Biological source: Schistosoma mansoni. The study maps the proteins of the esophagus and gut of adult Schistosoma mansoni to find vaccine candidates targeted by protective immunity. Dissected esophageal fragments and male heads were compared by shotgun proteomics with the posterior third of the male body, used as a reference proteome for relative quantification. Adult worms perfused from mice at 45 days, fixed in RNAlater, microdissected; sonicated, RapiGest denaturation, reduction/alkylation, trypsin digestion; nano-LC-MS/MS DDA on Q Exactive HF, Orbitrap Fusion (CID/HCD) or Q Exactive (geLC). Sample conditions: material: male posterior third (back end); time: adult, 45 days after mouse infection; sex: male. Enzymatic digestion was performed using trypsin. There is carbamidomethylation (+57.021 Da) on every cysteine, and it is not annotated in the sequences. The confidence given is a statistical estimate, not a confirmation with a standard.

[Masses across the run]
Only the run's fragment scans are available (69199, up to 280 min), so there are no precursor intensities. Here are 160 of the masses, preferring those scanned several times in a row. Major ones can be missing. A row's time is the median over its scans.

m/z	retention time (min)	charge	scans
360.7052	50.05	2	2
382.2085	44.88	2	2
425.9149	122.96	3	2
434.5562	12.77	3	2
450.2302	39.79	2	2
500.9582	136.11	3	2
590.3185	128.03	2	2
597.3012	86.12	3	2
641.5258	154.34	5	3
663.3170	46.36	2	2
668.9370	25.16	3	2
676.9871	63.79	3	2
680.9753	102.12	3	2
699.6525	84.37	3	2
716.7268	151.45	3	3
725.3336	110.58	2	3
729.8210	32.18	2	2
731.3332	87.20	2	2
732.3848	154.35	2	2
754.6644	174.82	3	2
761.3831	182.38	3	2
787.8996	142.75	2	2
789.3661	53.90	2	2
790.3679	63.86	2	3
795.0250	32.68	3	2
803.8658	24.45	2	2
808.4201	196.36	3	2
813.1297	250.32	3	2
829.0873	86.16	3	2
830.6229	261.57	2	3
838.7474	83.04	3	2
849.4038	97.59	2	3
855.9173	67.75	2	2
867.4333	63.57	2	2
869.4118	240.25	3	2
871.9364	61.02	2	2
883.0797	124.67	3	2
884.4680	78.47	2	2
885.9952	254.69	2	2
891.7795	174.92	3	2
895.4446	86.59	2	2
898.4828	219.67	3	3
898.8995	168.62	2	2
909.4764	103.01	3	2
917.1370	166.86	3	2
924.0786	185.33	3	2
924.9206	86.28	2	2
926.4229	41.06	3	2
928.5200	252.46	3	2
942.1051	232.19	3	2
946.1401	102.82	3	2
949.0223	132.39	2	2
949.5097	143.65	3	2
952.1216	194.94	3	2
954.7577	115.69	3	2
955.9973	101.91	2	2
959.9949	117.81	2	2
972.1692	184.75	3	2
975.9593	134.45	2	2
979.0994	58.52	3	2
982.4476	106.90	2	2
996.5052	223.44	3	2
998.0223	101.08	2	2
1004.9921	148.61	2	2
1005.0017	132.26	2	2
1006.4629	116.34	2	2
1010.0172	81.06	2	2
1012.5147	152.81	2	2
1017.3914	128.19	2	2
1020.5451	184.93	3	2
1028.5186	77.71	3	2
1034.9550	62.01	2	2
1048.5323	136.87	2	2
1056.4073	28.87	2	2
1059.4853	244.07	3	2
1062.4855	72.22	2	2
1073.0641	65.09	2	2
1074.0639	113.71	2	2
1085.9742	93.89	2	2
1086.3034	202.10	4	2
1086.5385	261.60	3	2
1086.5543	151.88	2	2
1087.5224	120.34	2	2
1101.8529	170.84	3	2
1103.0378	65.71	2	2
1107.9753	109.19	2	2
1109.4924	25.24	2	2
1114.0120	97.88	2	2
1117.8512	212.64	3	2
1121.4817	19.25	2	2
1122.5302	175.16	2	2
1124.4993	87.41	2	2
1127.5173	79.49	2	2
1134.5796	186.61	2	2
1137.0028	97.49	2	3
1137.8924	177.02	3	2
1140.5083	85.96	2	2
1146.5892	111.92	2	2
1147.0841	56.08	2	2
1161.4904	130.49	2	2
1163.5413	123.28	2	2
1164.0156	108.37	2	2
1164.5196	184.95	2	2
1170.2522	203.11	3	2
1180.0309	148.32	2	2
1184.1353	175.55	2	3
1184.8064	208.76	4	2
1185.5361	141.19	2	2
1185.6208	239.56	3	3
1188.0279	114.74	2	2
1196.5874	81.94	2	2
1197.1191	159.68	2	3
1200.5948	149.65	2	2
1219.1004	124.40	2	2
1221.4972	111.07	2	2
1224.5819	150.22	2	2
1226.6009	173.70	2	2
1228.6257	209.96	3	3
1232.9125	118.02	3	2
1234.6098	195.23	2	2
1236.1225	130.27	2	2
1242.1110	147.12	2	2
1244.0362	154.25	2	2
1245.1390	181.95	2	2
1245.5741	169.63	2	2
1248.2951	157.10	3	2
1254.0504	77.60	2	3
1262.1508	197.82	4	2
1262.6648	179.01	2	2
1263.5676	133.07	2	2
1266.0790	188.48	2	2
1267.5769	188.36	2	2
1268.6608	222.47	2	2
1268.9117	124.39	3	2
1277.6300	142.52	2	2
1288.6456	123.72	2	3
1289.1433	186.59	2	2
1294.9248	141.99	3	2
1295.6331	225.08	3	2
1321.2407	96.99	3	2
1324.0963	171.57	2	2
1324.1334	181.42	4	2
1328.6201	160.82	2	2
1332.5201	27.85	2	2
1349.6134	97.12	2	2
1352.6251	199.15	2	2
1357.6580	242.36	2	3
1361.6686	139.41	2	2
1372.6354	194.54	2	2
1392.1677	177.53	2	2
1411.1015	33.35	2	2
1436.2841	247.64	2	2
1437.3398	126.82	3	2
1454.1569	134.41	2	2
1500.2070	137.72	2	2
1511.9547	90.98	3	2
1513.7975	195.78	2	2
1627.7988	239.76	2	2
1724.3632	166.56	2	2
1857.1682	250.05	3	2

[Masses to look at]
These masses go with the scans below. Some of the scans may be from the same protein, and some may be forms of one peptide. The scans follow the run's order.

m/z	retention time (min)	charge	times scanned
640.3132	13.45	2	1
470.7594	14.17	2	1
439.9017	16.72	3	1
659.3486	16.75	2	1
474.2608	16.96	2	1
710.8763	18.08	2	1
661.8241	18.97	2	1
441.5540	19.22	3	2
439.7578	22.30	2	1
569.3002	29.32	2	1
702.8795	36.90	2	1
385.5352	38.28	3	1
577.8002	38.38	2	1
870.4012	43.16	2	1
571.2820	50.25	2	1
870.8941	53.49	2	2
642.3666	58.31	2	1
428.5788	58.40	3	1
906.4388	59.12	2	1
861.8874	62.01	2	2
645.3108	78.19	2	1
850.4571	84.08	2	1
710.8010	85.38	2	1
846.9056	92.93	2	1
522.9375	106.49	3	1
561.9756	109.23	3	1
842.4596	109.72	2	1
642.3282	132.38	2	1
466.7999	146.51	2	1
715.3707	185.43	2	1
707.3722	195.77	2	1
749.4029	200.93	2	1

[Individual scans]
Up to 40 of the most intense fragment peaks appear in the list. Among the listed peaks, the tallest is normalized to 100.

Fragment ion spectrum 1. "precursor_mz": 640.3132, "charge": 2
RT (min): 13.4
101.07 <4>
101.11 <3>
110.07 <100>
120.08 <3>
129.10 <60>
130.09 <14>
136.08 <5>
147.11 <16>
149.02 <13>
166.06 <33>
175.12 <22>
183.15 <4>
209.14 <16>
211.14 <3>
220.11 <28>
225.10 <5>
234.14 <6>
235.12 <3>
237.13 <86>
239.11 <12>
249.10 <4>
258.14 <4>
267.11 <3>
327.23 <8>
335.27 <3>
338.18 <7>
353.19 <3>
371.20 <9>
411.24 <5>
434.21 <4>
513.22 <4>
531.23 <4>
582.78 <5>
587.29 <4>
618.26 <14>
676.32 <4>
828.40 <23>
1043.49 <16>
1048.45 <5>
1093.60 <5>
Fragment matches: 147.11 is y1 +K | 234.14 is y2 +S | 371.20 is y3 +H | 531.23 is y4 +C | 618.26 is y5 +S | 828.40 is y7 +PI | 1043.49 is y9 +TN | 237.13 is b2 +VH | 338.18 is b3 +T | 129.10 is y1-H2O | 130.09 is y1-NH3 | 353.19 is y3-H2O | 513.22 is y4-H2O | 434.21 is b4-H2O | 209.14 is a2 | 183.15 is int PI-CO | 211.14 is int PI | 225.10 is int HS | 239.11 is int HT | 101.11 is Imm-K | 110.07 is Imm-H
Best candidate: VHTNPISCHSK
Confidence: 99%
Competing matches: none
From: Endoplasmic reticulum lectin 1 (A0A5K4EQW6)

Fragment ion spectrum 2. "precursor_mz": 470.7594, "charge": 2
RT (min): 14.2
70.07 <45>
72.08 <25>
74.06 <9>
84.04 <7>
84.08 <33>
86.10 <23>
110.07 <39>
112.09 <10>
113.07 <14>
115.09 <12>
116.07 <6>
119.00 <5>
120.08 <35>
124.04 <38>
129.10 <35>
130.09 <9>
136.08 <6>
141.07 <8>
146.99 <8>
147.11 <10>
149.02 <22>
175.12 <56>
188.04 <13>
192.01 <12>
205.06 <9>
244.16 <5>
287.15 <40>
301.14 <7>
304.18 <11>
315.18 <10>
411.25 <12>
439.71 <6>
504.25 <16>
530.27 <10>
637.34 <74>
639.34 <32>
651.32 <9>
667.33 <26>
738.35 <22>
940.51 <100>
Fragment matches: none made
Best candidate: none found

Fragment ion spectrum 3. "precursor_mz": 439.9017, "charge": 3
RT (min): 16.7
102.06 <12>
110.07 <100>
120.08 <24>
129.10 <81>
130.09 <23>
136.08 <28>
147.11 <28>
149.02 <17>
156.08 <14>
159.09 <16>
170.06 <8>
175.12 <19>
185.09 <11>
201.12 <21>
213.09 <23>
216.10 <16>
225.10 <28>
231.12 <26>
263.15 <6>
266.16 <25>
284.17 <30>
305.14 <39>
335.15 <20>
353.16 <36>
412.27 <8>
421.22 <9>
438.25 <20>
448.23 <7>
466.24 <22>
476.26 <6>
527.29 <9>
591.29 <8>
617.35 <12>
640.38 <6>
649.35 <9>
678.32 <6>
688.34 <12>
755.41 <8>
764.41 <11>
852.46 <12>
Fragment matches: 147.11 is y1 +K | 284.17 is y2 +H | 412.27 is y3 +K | 527.29 is y4 +D | 640.38 is y5 +I | 755.41 is y6 +D | 852.46 is y7 +P | 225.10 is b2 +HS | 353.16 is b3 +Q | 466.24 is b4 +I | 678.32 is b6 +PD | 129.10 is y1-H2O | 130.09 is y1-NH3 | 266.16 is y2-H2O | 335.15 is b3-H2O | 448.23 is b4-H2O | 438.25 is a4 | 185.09 is int PD-CO | 213.09 is int PD | 216.10 is int SQ | 110.07 is Imm-H
Best candidate: HSQIPDIDKHK
Confidence: 99%
Competing matches: none
From: Putative gaba(A) receptor-associated protein (G4VLS0)

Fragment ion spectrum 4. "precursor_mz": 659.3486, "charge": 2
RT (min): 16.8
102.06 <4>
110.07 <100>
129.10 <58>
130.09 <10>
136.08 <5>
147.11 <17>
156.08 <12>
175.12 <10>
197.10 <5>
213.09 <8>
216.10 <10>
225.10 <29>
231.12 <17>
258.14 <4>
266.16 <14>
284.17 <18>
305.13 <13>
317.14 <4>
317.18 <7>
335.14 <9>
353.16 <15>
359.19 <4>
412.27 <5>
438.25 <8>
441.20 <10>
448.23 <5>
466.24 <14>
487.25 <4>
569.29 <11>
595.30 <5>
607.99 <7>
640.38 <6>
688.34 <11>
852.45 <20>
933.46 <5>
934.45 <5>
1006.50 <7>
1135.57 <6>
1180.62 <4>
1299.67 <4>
Same neutral mass as scan 3, in a different charge state and at about the same time. Recurring here: that scan's b2, b3, b4, y1, y2, y3, y5 and y7.
Fragment matches: 147.11 is y1 +K | 284.17 is y2 +H | 412.27 is y3 +K | 640.38 is y5 +ID | 852.45 is y7 +PD | 1180.62 is y10 +SQI | 225.10 is b2 +HS | 353.16 is b3 +Q | 466.24 is b4 +I | 129.10 is y1-H2O | 130.09 is y1-NH3 | 266.16 is y2-H2O | 335.14 is b3-H2O | 448.23 is b4-H2O | 197.10 is a2 | 213.09 is int PD | 216.10 is int SQ | 441.20 is int PDID | 569.29 is int PDIDK | 110.07 is Imm-H
Best candidate: HSQIPDIDKHK
Confidence: 99%
Competing matches: none
From: Putative gaba(A) receptor-associated protein (G4VLS0)

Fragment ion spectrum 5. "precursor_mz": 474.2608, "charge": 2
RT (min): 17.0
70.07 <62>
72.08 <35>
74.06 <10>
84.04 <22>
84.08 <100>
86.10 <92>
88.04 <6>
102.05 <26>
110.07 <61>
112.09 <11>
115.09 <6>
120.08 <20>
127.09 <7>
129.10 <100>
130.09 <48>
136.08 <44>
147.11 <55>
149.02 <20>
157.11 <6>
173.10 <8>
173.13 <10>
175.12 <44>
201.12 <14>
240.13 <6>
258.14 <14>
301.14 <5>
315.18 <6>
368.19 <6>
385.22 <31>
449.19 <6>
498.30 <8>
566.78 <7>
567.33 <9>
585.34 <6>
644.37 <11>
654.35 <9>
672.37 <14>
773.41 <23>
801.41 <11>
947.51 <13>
Fragment matches: 147.11 is y1 +K | 385.22 is b3 +RID | 498.30 is b4 +I | 585.34 is b5 +S | 672.37 is b6 +S | 801.41 is b7 +E | 129.10 is y1-H2O | 130.09 is y1-NH3 | 258.14 is y2-H2O | 773.41 is y7-H2O | 368.19 is b3-NH3 | 567.33 is b5-H2O | 654.35 is b6-H2O | 644.37 is a6 | 947.51 is parent | 84.04 is Imm-E-H2O | 84.08 is Imm-K-NH3 | 86.10 is Imm-L/I | 88.04 is Imm-D | 102.05 is Imm-E | 112.09 is Imm-R-NH3
Best candidate: RIDISSEK
Confidence: 99%
Competing matches: none
From: Putative gaba(A) receptor-associated protein (G4VLS0)

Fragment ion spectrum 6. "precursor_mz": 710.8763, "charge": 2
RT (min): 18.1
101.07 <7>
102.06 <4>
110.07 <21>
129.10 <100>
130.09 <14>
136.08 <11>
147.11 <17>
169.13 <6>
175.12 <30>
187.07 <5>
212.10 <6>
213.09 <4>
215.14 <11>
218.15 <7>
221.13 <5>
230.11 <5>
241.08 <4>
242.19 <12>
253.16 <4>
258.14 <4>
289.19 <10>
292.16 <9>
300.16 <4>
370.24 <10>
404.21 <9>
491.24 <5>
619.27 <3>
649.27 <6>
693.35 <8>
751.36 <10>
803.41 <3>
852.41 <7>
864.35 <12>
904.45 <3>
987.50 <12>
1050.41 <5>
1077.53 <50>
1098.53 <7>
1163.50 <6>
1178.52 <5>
Fragment matches: 147.11 is y1 +K | 218.15 is y2 +A | 289.19 is y3 +A | 404.21 is y4 +D | 803.41 is y8 | 242.19 is b2 +LK | 370.24 is b3 +Q | 904.45 is b8 | 129.10 is y1-H2O | 130.09 is y1-NH3 | 101.07 is Imm-Q
Best candidate: LKQTM(ox)SQAIDAAK
Confidence: 99%
Competing matches: none
From: Eukaryotic translation initiation factor 3 subunit L (A0A5K4FC02)

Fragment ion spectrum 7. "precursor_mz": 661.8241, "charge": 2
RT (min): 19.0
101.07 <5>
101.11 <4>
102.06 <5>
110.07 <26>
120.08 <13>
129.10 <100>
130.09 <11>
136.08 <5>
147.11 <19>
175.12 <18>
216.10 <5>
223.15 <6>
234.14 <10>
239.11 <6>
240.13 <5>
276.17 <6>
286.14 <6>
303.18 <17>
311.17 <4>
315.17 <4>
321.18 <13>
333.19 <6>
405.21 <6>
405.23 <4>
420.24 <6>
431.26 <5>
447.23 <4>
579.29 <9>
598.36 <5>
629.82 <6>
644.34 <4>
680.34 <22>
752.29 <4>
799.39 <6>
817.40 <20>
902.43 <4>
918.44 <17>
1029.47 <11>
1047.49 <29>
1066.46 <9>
Fragment matches: 175.12 is y1 +R | 303.18 is y2 +Q | 579.29 is y4 +FE | 680.34 is y5 +T | 817.40 is y6 +H | 918.44 is y7 +T | 1047.49 is y8 +E | 276.17 is b2 +FK | 405.21 is b3 +E | 799.39 is y6-H2O | 1029.47 is y8-H2O | 239.11 is int TH | 101.07 is Imm-Q | 101.11 is Imm-K | 102.06 is Imm-E | 110.07 is Imm-H | 120.08 is Imm-F
Best candidate: FKETHTFEQR
Confidence: 90%
Competing matches: none
From: Putative gaba(A) receptor-associated protein (G4VLS0)

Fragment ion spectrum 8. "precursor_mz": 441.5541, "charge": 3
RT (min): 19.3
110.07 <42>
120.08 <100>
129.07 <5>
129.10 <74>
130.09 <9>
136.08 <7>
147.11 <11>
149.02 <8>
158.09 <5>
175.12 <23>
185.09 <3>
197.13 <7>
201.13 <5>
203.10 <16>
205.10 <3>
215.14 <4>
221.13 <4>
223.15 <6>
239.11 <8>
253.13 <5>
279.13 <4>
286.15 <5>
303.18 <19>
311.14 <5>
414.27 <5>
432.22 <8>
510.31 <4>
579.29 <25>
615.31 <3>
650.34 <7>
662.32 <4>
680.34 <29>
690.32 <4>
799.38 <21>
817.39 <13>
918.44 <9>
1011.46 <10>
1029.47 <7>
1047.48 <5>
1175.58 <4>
Same neutral mass as scan 7, in a different charge state and at about the same time. The peaks in common include that scan's y1, y2, y4, y5, y6, y7 and y8.
Fragment matches: 175.12 is y1 +R | 303.18 is y2 +Q | 432.22 is y3 +E | 579.29 is y4 +F | 680.34 is y5 +T | 817.39 is y6 +H | 918.44 is y7 +T | 1047.48 is y8 +E | 1175.58 is y9 +K | 158.09 is y1-NH3 | 286.15 is y2-NH3 | 662.32 is y5-H2O | 799.38 is y6-H2O | 1029.47 is y8-H2O | 239.11 is int TH | 110.07 is Imm-H | 120.08 is Imm-F
Best candidate: FKETHTFEQR
Confidence: 99%
Competing matches: none
From: Putative gaba(A) receptor-associated protein (G4VLS0)

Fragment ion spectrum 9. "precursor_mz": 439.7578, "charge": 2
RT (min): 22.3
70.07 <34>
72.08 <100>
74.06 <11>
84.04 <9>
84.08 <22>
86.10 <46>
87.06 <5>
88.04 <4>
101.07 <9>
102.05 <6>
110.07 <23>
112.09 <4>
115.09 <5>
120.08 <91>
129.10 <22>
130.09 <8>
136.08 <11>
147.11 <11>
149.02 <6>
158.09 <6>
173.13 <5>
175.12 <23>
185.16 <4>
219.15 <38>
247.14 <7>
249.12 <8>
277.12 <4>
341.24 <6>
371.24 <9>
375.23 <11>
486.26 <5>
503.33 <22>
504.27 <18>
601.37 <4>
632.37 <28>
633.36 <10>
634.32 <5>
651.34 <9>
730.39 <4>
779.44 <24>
Fragment matches: 147.11 is y1 +K | 503.33 is y4 +SLR | 632.37 is y5 +E | 779.44 is y6 +F | 247.14 is b2 +VF | 129.10 is y1-H2O | 130.09 is y1-NH3 | 219.15 is a2 | 249.12 is int FE-CO | 277.12 is int FE | 72.08 is Imm-V | 84.04 is Imm-E-H2O | 84.08 is Imm-K-NH3 | 86.10 is Imm-L/I | 102.05 is Imm-E | 112.09 is Imm-R-NH3 | 120.08 is Imm-F
Best candidate: VFESLRK
Confidence: 95%
Competing matches: none
From: Putative copii-coated vesicle membrane protein P24 (G4VE02)

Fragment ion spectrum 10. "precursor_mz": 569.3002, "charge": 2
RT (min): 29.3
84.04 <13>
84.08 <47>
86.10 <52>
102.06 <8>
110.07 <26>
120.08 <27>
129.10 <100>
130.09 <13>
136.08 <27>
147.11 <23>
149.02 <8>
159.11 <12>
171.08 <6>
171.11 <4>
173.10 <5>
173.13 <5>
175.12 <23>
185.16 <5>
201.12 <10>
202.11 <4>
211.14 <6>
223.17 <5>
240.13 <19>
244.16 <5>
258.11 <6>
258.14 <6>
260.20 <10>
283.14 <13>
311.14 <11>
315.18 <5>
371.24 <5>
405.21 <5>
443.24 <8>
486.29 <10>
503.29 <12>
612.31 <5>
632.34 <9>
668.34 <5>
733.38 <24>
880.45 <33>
Fragment matches: 175.12 is y1 +R | 503.29 is y4 +TLN | 632.34 is y5 +E | 733.38 is y6 +T | 880.45 is y7 +F | 258.14 is b2 +EK | 405.21 is b3 +F | 240.13 is b2-H2O | 102.06 is a1 | 84.04 is Imm-E-H2O | 84.08 is Imm-K-NH3 | 86.10 is Imm-L/I | 120.08 is Imm-F
Best candidate: EKFTETLNR
Confidence: 99%
Competing matches: none
From: Eukaryotic translation initiation factor 3 subunit L (A0A5K4FC02)

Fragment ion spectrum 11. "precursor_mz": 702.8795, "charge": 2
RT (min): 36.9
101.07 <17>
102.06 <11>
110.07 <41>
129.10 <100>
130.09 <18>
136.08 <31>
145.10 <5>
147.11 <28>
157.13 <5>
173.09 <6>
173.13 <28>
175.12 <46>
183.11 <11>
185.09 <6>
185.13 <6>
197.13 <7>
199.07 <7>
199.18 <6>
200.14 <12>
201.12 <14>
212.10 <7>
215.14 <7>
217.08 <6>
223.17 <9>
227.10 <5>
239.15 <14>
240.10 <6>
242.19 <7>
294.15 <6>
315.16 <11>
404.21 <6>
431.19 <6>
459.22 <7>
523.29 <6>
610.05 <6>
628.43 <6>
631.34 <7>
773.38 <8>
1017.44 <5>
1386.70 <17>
Compared with scan 6, this peptide measures about 15.99 Da lighter. Shared peaks include that scan's b2, y1 and y4.
Fragment matches: 147.11 is y1 +K | 404.21 is y4 +DAA | 242.19 is b2 +LK | 129.10 is y1-H2O | 130.09 is y1-NH3 | 200.14 is y2-H2O | 201.12 is y2-NH3 | 459.22 is y9-NH3++ | 101.07 is Imm-Q
Best candidate: LKQTMSQAIDAAK
Confidence: 90%
Competing matches: none
From: Eukaryotic translation initiation factor 3 subunit L (A0A5K4FC02)

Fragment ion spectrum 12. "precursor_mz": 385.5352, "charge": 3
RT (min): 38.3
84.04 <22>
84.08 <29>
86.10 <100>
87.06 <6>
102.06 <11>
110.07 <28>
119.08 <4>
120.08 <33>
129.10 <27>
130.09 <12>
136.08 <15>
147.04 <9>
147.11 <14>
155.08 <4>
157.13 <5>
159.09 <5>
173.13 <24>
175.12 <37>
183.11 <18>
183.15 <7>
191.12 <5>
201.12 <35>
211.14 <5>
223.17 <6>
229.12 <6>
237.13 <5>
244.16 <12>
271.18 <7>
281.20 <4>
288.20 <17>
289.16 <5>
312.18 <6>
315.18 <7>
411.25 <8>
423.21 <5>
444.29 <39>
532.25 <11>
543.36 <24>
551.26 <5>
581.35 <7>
Fragment matches: 147.11 is y1 +K | 129.10 is y1-H2O | 130.09 is y1-NH3 | 423.21 is int VHW | 84.04 is Imm-E-H2O | 84.08 is Imm-K-NH3 | 86.10 is Imm-L/I | 87.06 is Imm-N | 102.06 is Imm-E | 110.07 is Imm-H | 159.09 is Imm-W
Best candidate: TQVHWEINK
Confidence: 60%
Competing matches: TGSSTSLSSSLK, probability 10%
Another sequence also explains some of the peaks.
From: Putative copii-coated vesicle membrane protein P24 (G4VE02), if the peptide is right

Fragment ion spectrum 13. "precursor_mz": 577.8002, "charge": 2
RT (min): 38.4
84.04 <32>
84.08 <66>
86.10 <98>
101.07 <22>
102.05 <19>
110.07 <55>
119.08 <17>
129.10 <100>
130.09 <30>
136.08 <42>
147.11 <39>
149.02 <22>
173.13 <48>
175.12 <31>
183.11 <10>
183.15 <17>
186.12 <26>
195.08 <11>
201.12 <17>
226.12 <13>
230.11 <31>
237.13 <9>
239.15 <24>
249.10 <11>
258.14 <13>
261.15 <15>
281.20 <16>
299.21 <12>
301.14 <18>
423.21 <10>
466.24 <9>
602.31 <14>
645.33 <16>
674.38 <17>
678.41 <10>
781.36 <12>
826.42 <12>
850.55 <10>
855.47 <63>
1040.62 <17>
Fragment matches: 147.11 is y1 +K | 261.15 is y2 +N | 826.42 is y6 | 230.11 is b2 +TQ | 466.24 is b4 +VH | 781.36 is b6 +WE | 129.10 is y1-H2O | 130.09 is y1-NH3 | 423.21 is int VHW | 84.04 is Imm-E-H2O | 84.08 is Imm-K-NH3 | 86.10 is Imm-L/I | 101.07 is Imm-Q | 102.05 is Imm-E | 110.07 is Imm-H
Best candidate: TQVHWEINK
Confidence: 99%
Competing matches: none
From: Putative copii-coated vesicle membrane protein P24 (G4VE02)

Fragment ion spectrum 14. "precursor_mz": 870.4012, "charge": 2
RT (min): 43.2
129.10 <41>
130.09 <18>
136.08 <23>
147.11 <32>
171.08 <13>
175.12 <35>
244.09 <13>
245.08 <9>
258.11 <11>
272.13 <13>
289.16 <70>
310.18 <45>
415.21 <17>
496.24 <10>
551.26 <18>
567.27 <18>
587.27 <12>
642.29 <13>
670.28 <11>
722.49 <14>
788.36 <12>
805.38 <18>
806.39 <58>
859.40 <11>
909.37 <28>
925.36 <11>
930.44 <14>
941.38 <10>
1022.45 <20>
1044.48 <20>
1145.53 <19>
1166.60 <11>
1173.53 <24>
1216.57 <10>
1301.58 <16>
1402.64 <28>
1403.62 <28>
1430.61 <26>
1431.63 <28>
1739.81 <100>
Fragment matches: 147.11 is y1 +K | 310.18 is y2 +Y | 496.24 is y4 +GE | 567.27 is y5 +A | 415.21 is b4 | 788.36 is b7 +PEF | 859.40 is b8 +A | 930.44 is b9 +A | 1044.48 is b10 +N | 1173.53 is b11 +E | 587.27 is b11++ | 1301.58 is b13 +AG | 1430.61 is b14 +E | 129.10 is y1-H2O | 130.09 is y1-NH3 | 642.29 is b13-H2O++ | 1145.53 is a11 | 258.11 is int EAG | 136.08 is Imm-Y
Best candidate: SNGRPEFAANEAGEYK
Confidence: 99%
Competing matches: none
From: Putative copii-coated vesicle membrane protein P24 (G4VE02)

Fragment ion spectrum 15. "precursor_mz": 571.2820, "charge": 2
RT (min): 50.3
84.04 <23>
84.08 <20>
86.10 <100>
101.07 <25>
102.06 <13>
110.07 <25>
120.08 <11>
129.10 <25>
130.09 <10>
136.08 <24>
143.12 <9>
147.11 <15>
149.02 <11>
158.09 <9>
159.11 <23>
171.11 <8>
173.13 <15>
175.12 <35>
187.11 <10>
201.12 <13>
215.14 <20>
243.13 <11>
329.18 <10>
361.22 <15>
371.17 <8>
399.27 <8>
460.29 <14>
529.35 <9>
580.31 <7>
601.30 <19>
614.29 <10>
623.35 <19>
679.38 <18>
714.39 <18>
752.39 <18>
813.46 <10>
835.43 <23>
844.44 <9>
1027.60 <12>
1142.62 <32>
Fragment matches: 175.12 is y1 +R | 361.22 is y3 +SV | 460.29 is y4 +V | 623.35 is y5 +Y | 752.39 is y6 +E | 243.13 is b2 +LE | 158.09 is y1-NH3 | 835.43 is y7-CH4SO | 215.14 is a2 | 84.04 is Imm-E-H2O | 86.10 is Imm-L/I | 102.06 is Imm-E | 136.08 is Imm-Y
Best candidate: LEM(ox)EYVSVR
Confidence: 99%
Competing matches: none
From: Putative copii-coated vesicle membrane protein P24 (G4VE02)

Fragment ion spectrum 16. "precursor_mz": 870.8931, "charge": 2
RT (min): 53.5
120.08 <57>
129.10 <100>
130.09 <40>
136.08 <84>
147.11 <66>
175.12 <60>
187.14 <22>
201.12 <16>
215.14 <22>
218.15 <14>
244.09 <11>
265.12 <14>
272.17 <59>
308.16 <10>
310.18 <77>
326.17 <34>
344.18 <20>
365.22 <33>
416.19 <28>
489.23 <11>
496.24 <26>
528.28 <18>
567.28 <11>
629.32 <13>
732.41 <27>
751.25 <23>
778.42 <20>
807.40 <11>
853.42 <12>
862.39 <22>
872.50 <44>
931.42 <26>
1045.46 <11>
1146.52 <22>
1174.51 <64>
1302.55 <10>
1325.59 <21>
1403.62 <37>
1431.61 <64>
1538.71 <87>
Relative to scan 14, this peptide measures about 0.98 Da heavier. Recurring here: scan 14's y1, y2, y4 and y5. Moved by the same mass: scan 14's b4 to 416.19, b9 to 931.42, b10 to 1045.46, b11 to 1174.51, b13 to 1302.55.
Fragment matches: 147.11 is y1 +K | 310.18 is y2 +Y | 496.24 is y4 +GE | 567.28 is y5 +A | 1325.59 is y12 | 1538.71 is y14 +GR | 416.19 is b4 | 931.42 is b9 | 1045.46 is b10 +N | 1174.51 is b11 +E | 1302.55 is b13 +AG | 1431.61 is b14 +E | 129.10 is y1-H2O | 130.09 is y1-NH3 | 1146.52 is a11 | 1403.62 is a14 | 862.39 is parent-NH3++ | 244.09 is int NE | 120.08 is Imm-F | 136.08 is Imm-Y
Best candidate: SN(deam)GRPEFAANEAGEYK
Confidence: 98%
Competing matches: none
From: Putative copii-coated vesicle membrane protein P24 (G4VE02)

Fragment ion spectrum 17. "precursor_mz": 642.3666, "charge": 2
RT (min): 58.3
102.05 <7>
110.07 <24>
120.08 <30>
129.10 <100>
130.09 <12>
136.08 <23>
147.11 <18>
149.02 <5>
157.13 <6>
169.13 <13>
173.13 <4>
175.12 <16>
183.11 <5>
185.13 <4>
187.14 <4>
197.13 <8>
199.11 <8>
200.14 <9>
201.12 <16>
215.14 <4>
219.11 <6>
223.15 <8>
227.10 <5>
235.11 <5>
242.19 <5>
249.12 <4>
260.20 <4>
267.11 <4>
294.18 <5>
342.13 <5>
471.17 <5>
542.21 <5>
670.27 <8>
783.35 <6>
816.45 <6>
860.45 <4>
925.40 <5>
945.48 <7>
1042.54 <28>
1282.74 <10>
Fragment matches: 147.11 is y1 +K | 260.20 is y2 +L | 816.45 is y7 | 945.48 is y8 +E | 1042.54 is y9 +P | 242.19 is b2 +LK | 129.10 is y1-H2O | 130.09 is y1-NH3 | 102.05 is Imm-E
Best candidate: LKPEDEAQLLK
Confidence: 99%
Competing matches: none
From: Eukaryotic translation initiation factor 3 subunit L (A0A5K4FC02)

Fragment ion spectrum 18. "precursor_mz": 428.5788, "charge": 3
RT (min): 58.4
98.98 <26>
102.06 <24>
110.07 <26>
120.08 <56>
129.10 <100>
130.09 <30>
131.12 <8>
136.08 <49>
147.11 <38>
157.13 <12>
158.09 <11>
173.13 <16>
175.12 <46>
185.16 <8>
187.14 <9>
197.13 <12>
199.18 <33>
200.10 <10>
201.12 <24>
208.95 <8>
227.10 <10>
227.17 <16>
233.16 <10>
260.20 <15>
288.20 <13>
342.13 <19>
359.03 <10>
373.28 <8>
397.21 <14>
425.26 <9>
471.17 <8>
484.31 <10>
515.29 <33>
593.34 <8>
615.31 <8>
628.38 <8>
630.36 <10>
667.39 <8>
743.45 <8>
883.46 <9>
Fragment matches: 147.11 is y1 +K | 260.20 is y2 +L | 373.28 is y3 +L | 187.14 is y3++ | 129.10 is y1-H2O | 130.09 is y1-NH3 | 484.31 is y4-NH3 | 102.06 is Imm-E
Best candidate: LKPEDEAQLLK
Confidence: 90%
Competing matches: none
From: Eukaryotic translation initiation factor 3 subunit L (A0A5K4FC02)

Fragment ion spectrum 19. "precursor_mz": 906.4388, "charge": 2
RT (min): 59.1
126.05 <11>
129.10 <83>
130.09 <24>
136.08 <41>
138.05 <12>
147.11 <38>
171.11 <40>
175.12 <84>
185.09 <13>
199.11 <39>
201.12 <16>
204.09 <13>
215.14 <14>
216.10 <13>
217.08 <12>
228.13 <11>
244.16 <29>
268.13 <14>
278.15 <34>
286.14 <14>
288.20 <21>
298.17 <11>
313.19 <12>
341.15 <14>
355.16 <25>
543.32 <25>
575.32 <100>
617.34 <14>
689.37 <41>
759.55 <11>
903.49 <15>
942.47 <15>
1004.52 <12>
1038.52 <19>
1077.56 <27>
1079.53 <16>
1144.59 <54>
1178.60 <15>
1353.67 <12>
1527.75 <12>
Fragment matches: 147.11 is y1 +K | 278.15 is y2 +M | 575.32 is y5 +PSI | 689.37 is y6 +N | 903.49 is y8 +TI | 1077.56 is y10 +SS | 1178.60 is y11 +T | 199.11 is b2 +TP | 286.14 is b3 +S | 129.10 is y1-H2O | 130.09 is y1-NH3 | 268.13 is b3-H2O | 355.16 is b4-H2O | 171.11 is a2 | 185.09 is int PS | 201.12 is int SI | 215.14 is int TI | 228.13 is int IN | 298.17 is int PSI
Best candidate: TPSSSSSTSSTINPSIMK
Confidence: 99%
Competing matches: none
From: Endoplasmic reticulum lectin 1 (A0A5K4EQW6)

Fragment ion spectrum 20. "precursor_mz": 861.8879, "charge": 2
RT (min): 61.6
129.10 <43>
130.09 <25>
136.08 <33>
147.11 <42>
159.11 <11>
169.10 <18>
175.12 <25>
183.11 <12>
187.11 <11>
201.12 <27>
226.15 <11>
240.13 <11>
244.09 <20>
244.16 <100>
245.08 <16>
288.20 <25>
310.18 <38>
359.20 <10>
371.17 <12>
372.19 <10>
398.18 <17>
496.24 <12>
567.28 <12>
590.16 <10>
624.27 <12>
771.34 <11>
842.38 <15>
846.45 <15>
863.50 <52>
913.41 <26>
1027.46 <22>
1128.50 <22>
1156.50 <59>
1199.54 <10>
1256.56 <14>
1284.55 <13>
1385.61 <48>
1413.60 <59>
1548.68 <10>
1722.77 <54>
Compared with scan 14, this peptide measures about 17.03 Da lighter. Recurring here: that scan's y1, y2, y4 and y5. Shifted by that mass: that scan's b4 to 398.18, b7 to 771.34, b8 to 842.38, b9 to 913.41, b10 to 1027.46.
Fragment matches: 147.11 is y1 +K | 310.18 is y2 +Y | 496.24 is y4 +GE | 567.28 is y5 +A | 398.18 is b4 | 624.27 is b6 +PE | 771.34 is b7 +F | 842.38 is b8 +A | 913.41 is b9 +A | 1027.46 is b10 +N | 1156.50 is b11 +E | 1284.55 is b13 +AG | 1413.60 is b14 +E | 129.10 is y1-H2O | 130.09 is y1-NH3 | 1128.50 is a11 | 1256.56 is a13 | 1385.61 is a14 | 1722.77 is parent | 136.08 is Imm-Y
Best candidate: SN(-nh3)GRPEFAANEAGEYK
Confidence: 70%
Competing matches: none
From: Putative copii-coated vesicle membrane protein P24 (G4VE02), if the peptide is right

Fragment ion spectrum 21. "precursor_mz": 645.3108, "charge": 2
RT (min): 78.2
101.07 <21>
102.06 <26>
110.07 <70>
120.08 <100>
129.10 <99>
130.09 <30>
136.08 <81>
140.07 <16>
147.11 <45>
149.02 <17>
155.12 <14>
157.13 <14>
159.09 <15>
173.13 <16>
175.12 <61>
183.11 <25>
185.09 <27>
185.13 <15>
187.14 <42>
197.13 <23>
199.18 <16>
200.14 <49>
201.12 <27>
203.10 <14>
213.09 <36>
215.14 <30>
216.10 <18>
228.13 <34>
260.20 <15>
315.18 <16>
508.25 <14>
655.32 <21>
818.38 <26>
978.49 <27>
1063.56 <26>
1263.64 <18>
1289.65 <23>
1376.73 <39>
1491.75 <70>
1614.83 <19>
Fragment matches: 175.12 is y1 +R | 508.25 is y4 +MTT | 655.32 is y5 +F | 818.38 is y6 +Y | 215.14 is b2 +LT | 197.13 is b2-H2O | 187.14 is a2 | 101.07 is Imm-Q | 102.06 is Imm-E | 120.08 is Imm-F | 136.08 is Imm-Y
Best candidate: LTEQYFMTTR
Confidence: 99%
Competing matches: none
From: Eukaryotic translation initiation factor 3 subunit L (A0A5K4FC02)

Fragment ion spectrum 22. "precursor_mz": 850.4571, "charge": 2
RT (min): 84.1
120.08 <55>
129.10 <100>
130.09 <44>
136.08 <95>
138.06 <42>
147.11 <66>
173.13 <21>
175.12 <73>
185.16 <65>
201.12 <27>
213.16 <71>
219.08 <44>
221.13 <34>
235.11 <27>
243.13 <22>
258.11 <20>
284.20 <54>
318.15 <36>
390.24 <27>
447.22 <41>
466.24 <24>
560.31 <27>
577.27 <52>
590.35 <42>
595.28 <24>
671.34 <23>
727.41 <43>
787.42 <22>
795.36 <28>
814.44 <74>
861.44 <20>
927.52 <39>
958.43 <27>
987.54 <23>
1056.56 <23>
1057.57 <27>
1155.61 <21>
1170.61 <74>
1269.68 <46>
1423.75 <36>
Fragment matches: 147.11 is y1 +K | 390.24 is y4 +SGV | 590.35 is y6 +SI | 727.41 is y7 +H | 814.44 is y8 +S | 927.52 is y9 +L | 1056.56 is y10 +E | 1170.61 is y11 +N | 1269.68 is y12 +V | 213.16 is b2 +LV | 284.20 is b3 +A | 129.10 is y1-H2O | 130.09 is y1-NH3 | 1423.75 is y14-CH4SO | 185.16 is a2 | 173.13 is int LS-CO | 201.12 is int LS | 219.08 is int AM(ox) | 243.13 is int EL | 318.15 is int VAM(ox)
Best candidate: LVAM(ox)VNELSHSISGVK
Confidence: 99%
Competing matches: none
From: Putative copii-coated vesicle membrane protein P24 (G4VE02)

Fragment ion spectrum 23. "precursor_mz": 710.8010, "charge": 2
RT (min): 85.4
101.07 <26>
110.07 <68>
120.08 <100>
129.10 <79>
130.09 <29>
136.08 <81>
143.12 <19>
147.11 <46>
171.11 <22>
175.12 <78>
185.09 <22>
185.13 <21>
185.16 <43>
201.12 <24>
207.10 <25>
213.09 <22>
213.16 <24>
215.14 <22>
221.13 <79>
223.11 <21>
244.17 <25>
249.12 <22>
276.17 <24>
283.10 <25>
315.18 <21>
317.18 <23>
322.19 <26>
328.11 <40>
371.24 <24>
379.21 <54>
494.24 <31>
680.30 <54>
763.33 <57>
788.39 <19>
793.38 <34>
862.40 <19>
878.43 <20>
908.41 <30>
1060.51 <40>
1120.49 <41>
Fragment matches: 175.12 is y1 +R | 379.21 is y3 +FG | 494.24 is y4 +D | 680.30 is y6 +AD | 793.38 is y7 +I | 908.41 is y8 +D | 1120.49 is y10 +PD | 283.10 is b3-H2O | 101.07 is a1 | 328.11 is int DPD | 120.08 is Imm-F
Best candidate: QGDPDDIADDFGR
Confidence: 99%
Competing matches: none
From: Eukaryotic translation initiation factor 3 subunit L (A0A5K4FC02)

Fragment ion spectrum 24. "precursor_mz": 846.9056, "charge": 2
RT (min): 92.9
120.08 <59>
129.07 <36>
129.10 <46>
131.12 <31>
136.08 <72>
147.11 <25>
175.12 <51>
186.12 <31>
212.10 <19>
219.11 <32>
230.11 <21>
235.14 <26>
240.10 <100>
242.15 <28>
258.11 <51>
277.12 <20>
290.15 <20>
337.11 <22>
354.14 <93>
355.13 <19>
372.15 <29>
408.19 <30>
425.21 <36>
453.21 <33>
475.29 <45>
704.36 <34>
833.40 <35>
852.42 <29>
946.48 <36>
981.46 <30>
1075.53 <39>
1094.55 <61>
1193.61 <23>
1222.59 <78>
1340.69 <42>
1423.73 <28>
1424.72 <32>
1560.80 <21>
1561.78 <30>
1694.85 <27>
Fragment matches: 147.11 is y1 +K | 475.29 is y4 +TQV | 704.36 is y6 +ND | 833.40 is y7 +E | 946.48 is y8 +I | 1075.53 is y9 +E | 1222.59 is y10 +F | 258.11 is b2 +EQ | 372.15 is b3 +N | 129.10 is y1-H2O | 240.10 is b2-H2O | 354.14 is b3-H2O | 453.21 is b4-H2O | 230.11 is a2 | 277.12 is int FE | 120.08 is Imm-F
Best candidate: EQNVFEIENDTQVK
Confidence: 99%
Competing matches: none
From: Eukaryotic translation initiation factor 3 subunit L (A0A5K4FC02)
Probably mixed in: LQQFFNHHM(ox)FVLEQEEYKR, charge 3, m/z 847.08; its peaks: 175.12 is y1 | 242.15 is b2 | 852.42 is y6 | 981.46 is y7 | 1094.55 is y8 | 1193.61 is y9 | 1340.69 is y10

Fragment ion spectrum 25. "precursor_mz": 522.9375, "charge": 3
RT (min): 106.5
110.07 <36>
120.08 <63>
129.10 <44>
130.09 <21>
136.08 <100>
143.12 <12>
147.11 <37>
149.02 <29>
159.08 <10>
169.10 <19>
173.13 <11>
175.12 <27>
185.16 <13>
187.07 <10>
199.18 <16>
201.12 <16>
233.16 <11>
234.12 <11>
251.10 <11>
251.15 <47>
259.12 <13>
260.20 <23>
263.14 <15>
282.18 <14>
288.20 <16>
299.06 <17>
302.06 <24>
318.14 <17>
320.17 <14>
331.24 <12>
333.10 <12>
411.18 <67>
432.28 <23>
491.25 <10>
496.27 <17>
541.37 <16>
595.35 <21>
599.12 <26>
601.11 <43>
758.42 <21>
Fragment matches: 147.11 is y1 +K | 260.20 is y2 +I | 331.24 is y3 +A | 432.28 is y4 +T | 595.35 is y5 +Y | 758.42 is y6 +Y | 251.15 is b2 +LH | 411.18 is b3 +C | 129.10 is y1-H2O | 130.09 is y1-NH3 | 110.07 is Imm-H | 136.08 is Imm-Y
Best candidate: LHCLLGDYYTAIK
Confidence: 99%
Competing matches: none
From: Eukaryotic translation initiation factor 3 subunit L (A0A5K4FC02)

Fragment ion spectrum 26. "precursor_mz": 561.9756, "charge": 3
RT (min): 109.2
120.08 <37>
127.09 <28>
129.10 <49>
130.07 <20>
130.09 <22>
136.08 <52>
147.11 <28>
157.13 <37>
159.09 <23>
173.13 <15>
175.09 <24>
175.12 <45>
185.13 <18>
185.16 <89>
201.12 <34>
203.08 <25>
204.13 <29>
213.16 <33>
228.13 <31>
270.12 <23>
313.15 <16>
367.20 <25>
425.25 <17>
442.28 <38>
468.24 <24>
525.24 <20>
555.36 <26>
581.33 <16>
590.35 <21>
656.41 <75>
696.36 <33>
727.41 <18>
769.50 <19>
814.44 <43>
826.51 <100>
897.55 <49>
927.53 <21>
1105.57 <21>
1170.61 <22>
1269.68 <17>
Relative to scan 22, this peptide measures about 15.99 Da lighter. The peaks in common include scan 22's b2, y1, y6, y7, y8, y9, y11 and y12.
Fragment matches: 147.11 is y1 +K | 590.35 is y6 | 727.41 is y7 +H | 814.44 is y8 +S | 927.53 is y9 +L | 1170.61 is y11 +NE | 1269.68 is y12 +V | 213.16 is b2 +LV | 129.10 is y1-H2O | 130.09 is y1-NH3 | 185.16 is a2
Best candidate: LVAMVNELSHSISGVK
Confidence: 99%
Competing matches: none
From: Putative copii-coated vesicle membrane protein P24 (G4VE02)
Probably mixed in: GGIAGLTLPVAR, charge 2, m/z 562.84; its peaks: 175.12 is y1 | 228.13 is b3 | 442.28 is y4 | 555.36 is y5 | 656.41 is y6 | 826.51 is y8 | 897.55 is y9

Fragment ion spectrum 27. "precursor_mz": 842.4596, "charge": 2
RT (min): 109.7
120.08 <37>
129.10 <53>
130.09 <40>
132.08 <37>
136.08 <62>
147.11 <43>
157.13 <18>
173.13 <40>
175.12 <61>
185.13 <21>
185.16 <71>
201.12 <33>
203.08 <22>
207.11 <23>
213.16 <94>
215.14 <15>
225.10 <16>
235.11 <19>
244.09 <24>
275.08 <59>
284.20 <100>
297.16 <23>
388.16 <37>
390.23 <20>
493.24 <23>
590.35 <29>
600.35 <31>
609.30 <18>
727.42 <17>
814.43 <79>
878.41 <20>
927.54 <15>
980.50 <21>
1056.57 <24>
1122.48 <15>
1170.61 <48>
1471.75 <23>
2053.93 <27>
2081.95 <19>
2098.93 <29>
The same neutral mass as scan 26, in a different charge state and at about the same time. Shared peaks include that scan's b2, y1, y6, y7, y9 and y11.
Fragment matches: 147.11 is y1 +K | 390.23 is y4 +SGV | 590.35 is y6 +SI | 727.42 is y7 +H | 927.54 is y9 +LS | 1056.57 is y10 +E | 1170.61 is y11 +N | 1471.75 is y14 +AMV | 213.16 is b2 +LV | 284.20 is b3 +A | 129.10 is y1-H2O | 130.09 is y1-NH3 | 185.16 is a2
Best candidate: LVAMVNELSHSISGVK
Confidence: 99%
Competing matches: none
From: Putative copii-coated vesicle membrane protein P24 (G4VE02)

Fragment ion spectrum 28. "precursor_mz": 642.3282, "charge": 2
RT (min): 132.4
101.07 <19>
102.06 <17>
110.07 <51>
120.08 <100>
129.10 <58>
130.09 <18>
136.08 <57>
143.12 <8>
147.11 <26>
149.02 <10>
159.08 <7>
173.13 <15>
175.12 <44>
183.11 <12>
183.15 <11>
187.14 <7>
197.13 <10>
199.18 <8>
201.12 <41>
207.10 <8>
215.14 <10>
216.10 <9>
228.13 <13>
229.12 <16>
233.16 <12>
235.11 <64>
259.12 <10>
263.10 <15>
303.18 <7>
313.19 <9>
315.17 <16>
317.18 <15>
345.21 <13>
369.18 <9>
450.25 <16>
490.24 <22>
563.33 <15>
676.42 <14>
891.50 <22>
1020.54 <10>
Fragment matches: 175.12 is y1 +R | 303.18 is y2 +Q | 450.25 is y3 +F | 563.33 is y4 +L | 676.42 is y5 +L | 891.50 is y7 +SQ | 1020.54 is y8 +E | 263.10 is b2 +DF | 235.11 is a2 | 101.07 is Imm-Q | 102.06 is Imm-E | 120.08 is Imm-F
Best candidate: DFESQLLFQR at M+1
Confidence: 90%
Competing matches: none
From: LTD domain-containing protein (A0A5K4FFR4)

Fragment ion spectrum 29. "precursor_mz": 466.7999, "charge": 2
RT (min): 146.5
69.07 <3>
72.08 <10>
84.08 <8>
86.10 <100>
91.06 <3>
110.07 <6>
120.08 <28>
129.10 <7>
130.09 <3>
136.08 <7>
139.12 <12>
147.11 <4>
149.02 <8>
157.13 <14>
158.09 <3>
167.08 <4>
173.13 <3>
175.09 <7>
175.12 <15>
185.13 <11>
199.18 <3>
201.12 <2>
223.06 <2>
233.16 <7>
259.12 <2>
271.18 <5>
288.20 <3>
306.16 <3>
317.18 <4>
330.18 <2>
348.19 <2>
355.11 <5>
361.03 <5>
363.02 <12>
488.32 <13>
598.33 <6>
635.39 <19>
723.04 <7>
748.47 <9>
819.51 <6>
Fragment matches: 175.12 is y1 +R | 288.20 is y2 +L | 488.32 is y4 +SL | 635.39 is y5 +F | 748.47 is y6 +I | 819.51 is y7 +A | 185.13 is b2 +LA | 158.09 is y1-NH3 | 271.18 is y2-NH3 | 157.13 is a2 | 173.13 is int SL-CO | 201.12 is int SL | 330.18 is int IFS-H2O | 348.19 is int IFS | 86.10 is Imm-L/I | 120.08 is Imm-F
Best candidate: LAIFSLLR
Confidence: 99%
Competing matches: none
From: Putative ankyrin repeat and socs box protein 13 (Asb-13) (G4VDZ8)

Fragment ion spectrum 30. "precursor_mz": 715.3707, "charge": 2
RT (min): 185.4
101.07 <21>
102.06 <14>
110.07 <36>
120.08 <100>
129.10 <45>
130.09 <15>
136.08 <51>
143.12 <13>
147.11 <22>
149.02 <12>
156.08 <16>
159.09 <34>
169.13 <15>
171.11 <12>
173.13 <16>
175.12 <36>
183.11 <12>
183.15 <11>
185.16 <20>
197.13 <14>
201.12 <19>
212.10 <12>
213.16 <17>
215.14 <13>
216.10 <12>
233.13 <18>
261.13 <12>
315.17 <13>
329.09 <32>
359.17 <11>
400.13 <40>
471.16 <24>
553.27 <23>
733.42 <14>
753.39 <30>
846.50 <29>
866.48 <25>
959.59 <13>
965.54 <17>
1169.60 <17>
Fragment matches: 175.12 is y1 +R | 965.54 is y8 | 1169.60 is y10 +GF | 261.13 is b2 +M(ox)L | 197.13 is b2-CH4SO | 233.13 is a2 | 120.08 is Imm-F
Best candidate: M(ox)LGFFSLIGLCR
Confidence: 90%
Competing matches: none
From: Eukaryotic translation initiation factor 3 subunit L (A0A5K4FC02)

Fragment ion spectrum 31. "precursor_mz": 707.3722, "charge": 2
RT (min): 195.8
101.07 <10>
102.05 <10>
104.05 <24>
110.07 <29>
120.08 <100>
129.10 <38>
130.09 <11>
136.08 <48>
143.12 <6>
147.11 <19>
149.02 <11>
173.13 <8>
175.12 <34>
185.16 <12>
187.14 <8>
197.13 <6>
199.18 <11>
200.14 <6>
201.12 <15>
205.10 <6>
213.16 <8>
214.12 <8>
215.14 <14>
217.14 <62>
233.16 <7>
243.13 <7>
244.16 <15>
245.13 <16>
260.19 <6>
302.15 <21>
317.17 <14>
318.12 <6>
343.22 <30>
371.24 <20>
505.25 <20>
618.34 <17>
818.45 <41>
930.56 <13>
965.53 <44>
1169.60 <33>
Compared with scan 30, the neutral mass is about 16.00 Da lighter. Recurring here: scan 30's y1, y8 and y10. Shifted by that mass: scan 30's b2 to 245.13.
Fragment matches: 175.12 is y1 +R | 505.25 is y4 +GLC | 618.34 is y5 +I | 818.45 is y7 +SL | 965.53 is y8 +F | 1169.60 is y10 +GF | 245.13 is b2 +ML | 302.15 is b3 +G | 318.12 is y2-NH3 | 217.14 is a2 | 173.13 is int SL-CO | 201.12 is int SL | 205.10 is int GF | 104.05 is Imm-M | 120.08 is Imm-F
Best candidate: MLGFFSLIGLCR
Confidence: 99%
Competing matches: none
From: Eukaryotic translation initiation factor 3 subunit L (A0A5K4FC02)

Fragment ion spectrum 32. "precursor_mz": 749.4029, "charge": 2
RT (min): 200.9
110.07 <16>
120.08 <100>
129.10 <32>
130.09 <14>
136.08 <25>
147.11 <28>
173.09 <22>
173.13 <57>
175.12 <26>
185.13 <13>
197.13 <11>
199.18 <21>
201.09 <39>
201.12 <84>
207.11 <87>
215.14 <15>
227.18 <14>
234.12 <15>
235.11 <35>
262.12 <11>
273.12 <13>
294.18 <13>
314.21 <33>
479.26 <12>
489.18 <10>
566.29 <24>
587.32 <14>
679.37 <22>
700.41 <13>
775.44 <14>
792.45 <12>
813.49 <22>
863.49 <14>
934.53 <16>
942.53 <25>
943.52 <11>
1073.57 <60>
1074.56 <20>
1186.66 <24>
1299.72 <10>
Fragment matches: 147.11 is y1 +K | 294.18 is y2 +F | 479.26 is y4 +NA | 566.29 is y5 +S | 679.37 is y6 +L | 792.45 is y7 +I | 863.49 is y8 +A | 934.53 is y9 +A | 235.11 is b2 +SF | 129.10 is y1-H2O | 130.09 is y1-NH3 | 207.11 is a2 | 273.12 is int SNA | 314.21 is int ILS | 120.08 is Imm-F
Best candidate: SFTDLAAILSNAFK
Confidence: 99%
Competing matches: none
From: Endoplasmic reticulum lectin 1 (A0A5K4EQW6)

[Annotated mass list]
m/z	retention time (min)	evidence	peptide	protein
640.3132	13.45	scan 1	VHTNPISCHSK	Endoplasmic reticulum lectin 1 (A0A5K4EQW6)
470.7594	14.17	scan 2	unknown	-
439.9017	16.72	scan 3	HSQIPDIDKHK	Putative gaba(A) receptor-associated protein (G4VLS0)
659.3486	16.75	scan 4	HSQIPDIDKHK	Putative gaba(A) receptor-associated protein (G4VLS0)
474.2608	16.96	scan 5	RIDISSEK	Putative gaba(A) receptor-associated protein (G4VLS0)
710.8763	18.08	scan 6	LKQTM(ox)SQAIDAAK	Eukaryotic translation initiation factor 3 subunit L (A0A5K4FC02)
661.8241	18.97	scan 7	FKETHTFEQR	Putative gaba(A) receptor-associated protein (G4VLS0)
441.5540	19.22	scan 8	FKETHTFEQR	Putative gaba(A) receptor-associated protein (G4VLS0)
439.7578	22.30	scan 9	VFESLRK	Putative copii-coated vesicle membrane protein P24 (G4VE02)
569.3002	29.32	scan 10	EKFTETLNR	Eukaryotic translation initiation factor 3 subunit L (A0A5K4FC02)
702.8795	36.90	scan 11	LKQTMSQAIDAAK	Eukaryotic translation initiation factor 3 subunit L (A0A5K4FC02)
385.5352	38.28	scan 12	TQVHWEINK (uncertain)	Putative copii-coated vesicle membrane protein P24 (G4VE02), if the peptide is right
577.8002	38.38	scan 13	TQVHWEINK	Putative copii-coated vesicle membrane protein P24 (G4VE02)
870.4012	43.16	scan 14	SNGRPEFAANEAGEYK	Putative copii-coated vesicle membrane protein P24 (G4VE02)
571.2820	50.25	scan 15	LEM(ox)EYVSVR	Putative copii-coated vesicle membrane protein P24 (G4VE02)
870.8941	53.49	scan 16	SN(deam)GRPEFAANEAGEYK	Putative copii-coated vesicle membrane protein P24 (G4VE02)
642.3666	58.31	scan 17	LKPEDEAQLLK	Eukaryotic translation initiation factor 3 subunit L (A0A5K4FC02)
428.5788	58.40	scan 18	LKPEDEAQLLK	Eukaryotic translation initiation factor 3 subunit L (A0A5K4FC02)
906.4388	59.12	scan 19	TPSSSSSTSSTINPSIMK	Endoplasmic reticulum lectin 1 (A0A5K4EQW6)
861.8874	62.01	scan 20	SN(-nh3)GRPEFAANEAGEYK (uncertain)	Putative copii-coated vesicle membrane protein P24 (G4VE02), if the peptide is right
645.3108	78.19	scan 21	LTEQYFMTTR	Eukaryotic translation initiation factor 3 subunit L (A0A5K4FC02)
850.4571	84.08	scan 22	LVAM(ox)VNELSHSISGVK	Putative copii-coated vesicle membrane protein P24 (G4VE02)
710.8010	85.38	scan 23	QGDPDDIADDFGR	Eukaryotic translation initiation factor 3 subunit L (A0A5K4FC02)
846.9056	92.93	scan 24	EQNVFEIENDTQVK	Eukaryotic translation initiation factor 3 subunit L (A0A5K4FC02)
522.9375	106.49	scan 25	LHCLLGDYYTAIK	Eukaryotic translation initiation factor 3 subunit L (A0A5K4FC02)
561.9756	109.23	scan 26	LVAMVNELSHSISGVK	Putative copii-coated vesicle membrane protein P24 (G4VE02)
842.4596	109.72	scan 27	LVAMVNELSHSISGVK	Putative copii-coated vesicle membrane protein P24 (G4VE02)
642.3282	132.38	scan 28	DFESQLLFQR at M+1	LTD domain-containing protein (A0A5K4FFR4)
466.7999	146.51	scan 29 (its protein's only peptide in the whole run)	LAIFSLLR	Putative ankyrin repeat and socs box protein 13 (Asb-13) (G4VDZ8) (rests on one peptide)
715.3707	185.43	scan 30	M(ox)LGFFSLIGLCR	Eukaryotic translation initiation factor 3 subunit L (A0A5K4FC02)
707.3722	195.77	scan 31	MLGFFSLIGLCR	Eukaryotic translation initiation factor 3 subunit L (A0A5K4FC02)
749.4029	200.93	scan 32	SFTDLAAILSNAFK	Endoplasmic reticulum lectin 1 (A0A5K4EQW6)

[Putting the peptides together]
- Scans 1, 19 and 32: 3 peptides of Endoplasmic reticulum lectin 1 (A0A5K4EQW6). These scans cover residues 235-245, 269-282 and 352-369 of its 522 residues.
- Scans 3, 4, 5, 7 and 8: 3 peptides of Putative gaba(A) receptor-associated protein (G4VLS0). These scans cover residues 5-14, 38-48 and 67-74 of its 119 residues.
- Scans 6, 10, 11, 17, 18, 21, 23, 24, 25, 30 and 31: 8 peptides of Eukaryotic translation initiation factor 3 subunit L (A0A5K4FC02). These scans cover residues 29-42, 46-55, 149-159, 192-204, 210-234, 334-342 and 443-455 of its 539 residues.
- Scans 9, 13, 14, 15, 16, 22, 26 and 27: 5 peptides of Putative copii-coated vesicle membrane protein P24 (G4VE02). These scans cover residues 66-88 and 127-160 of its 198 residues. Scans 12 and 20 may belong here too.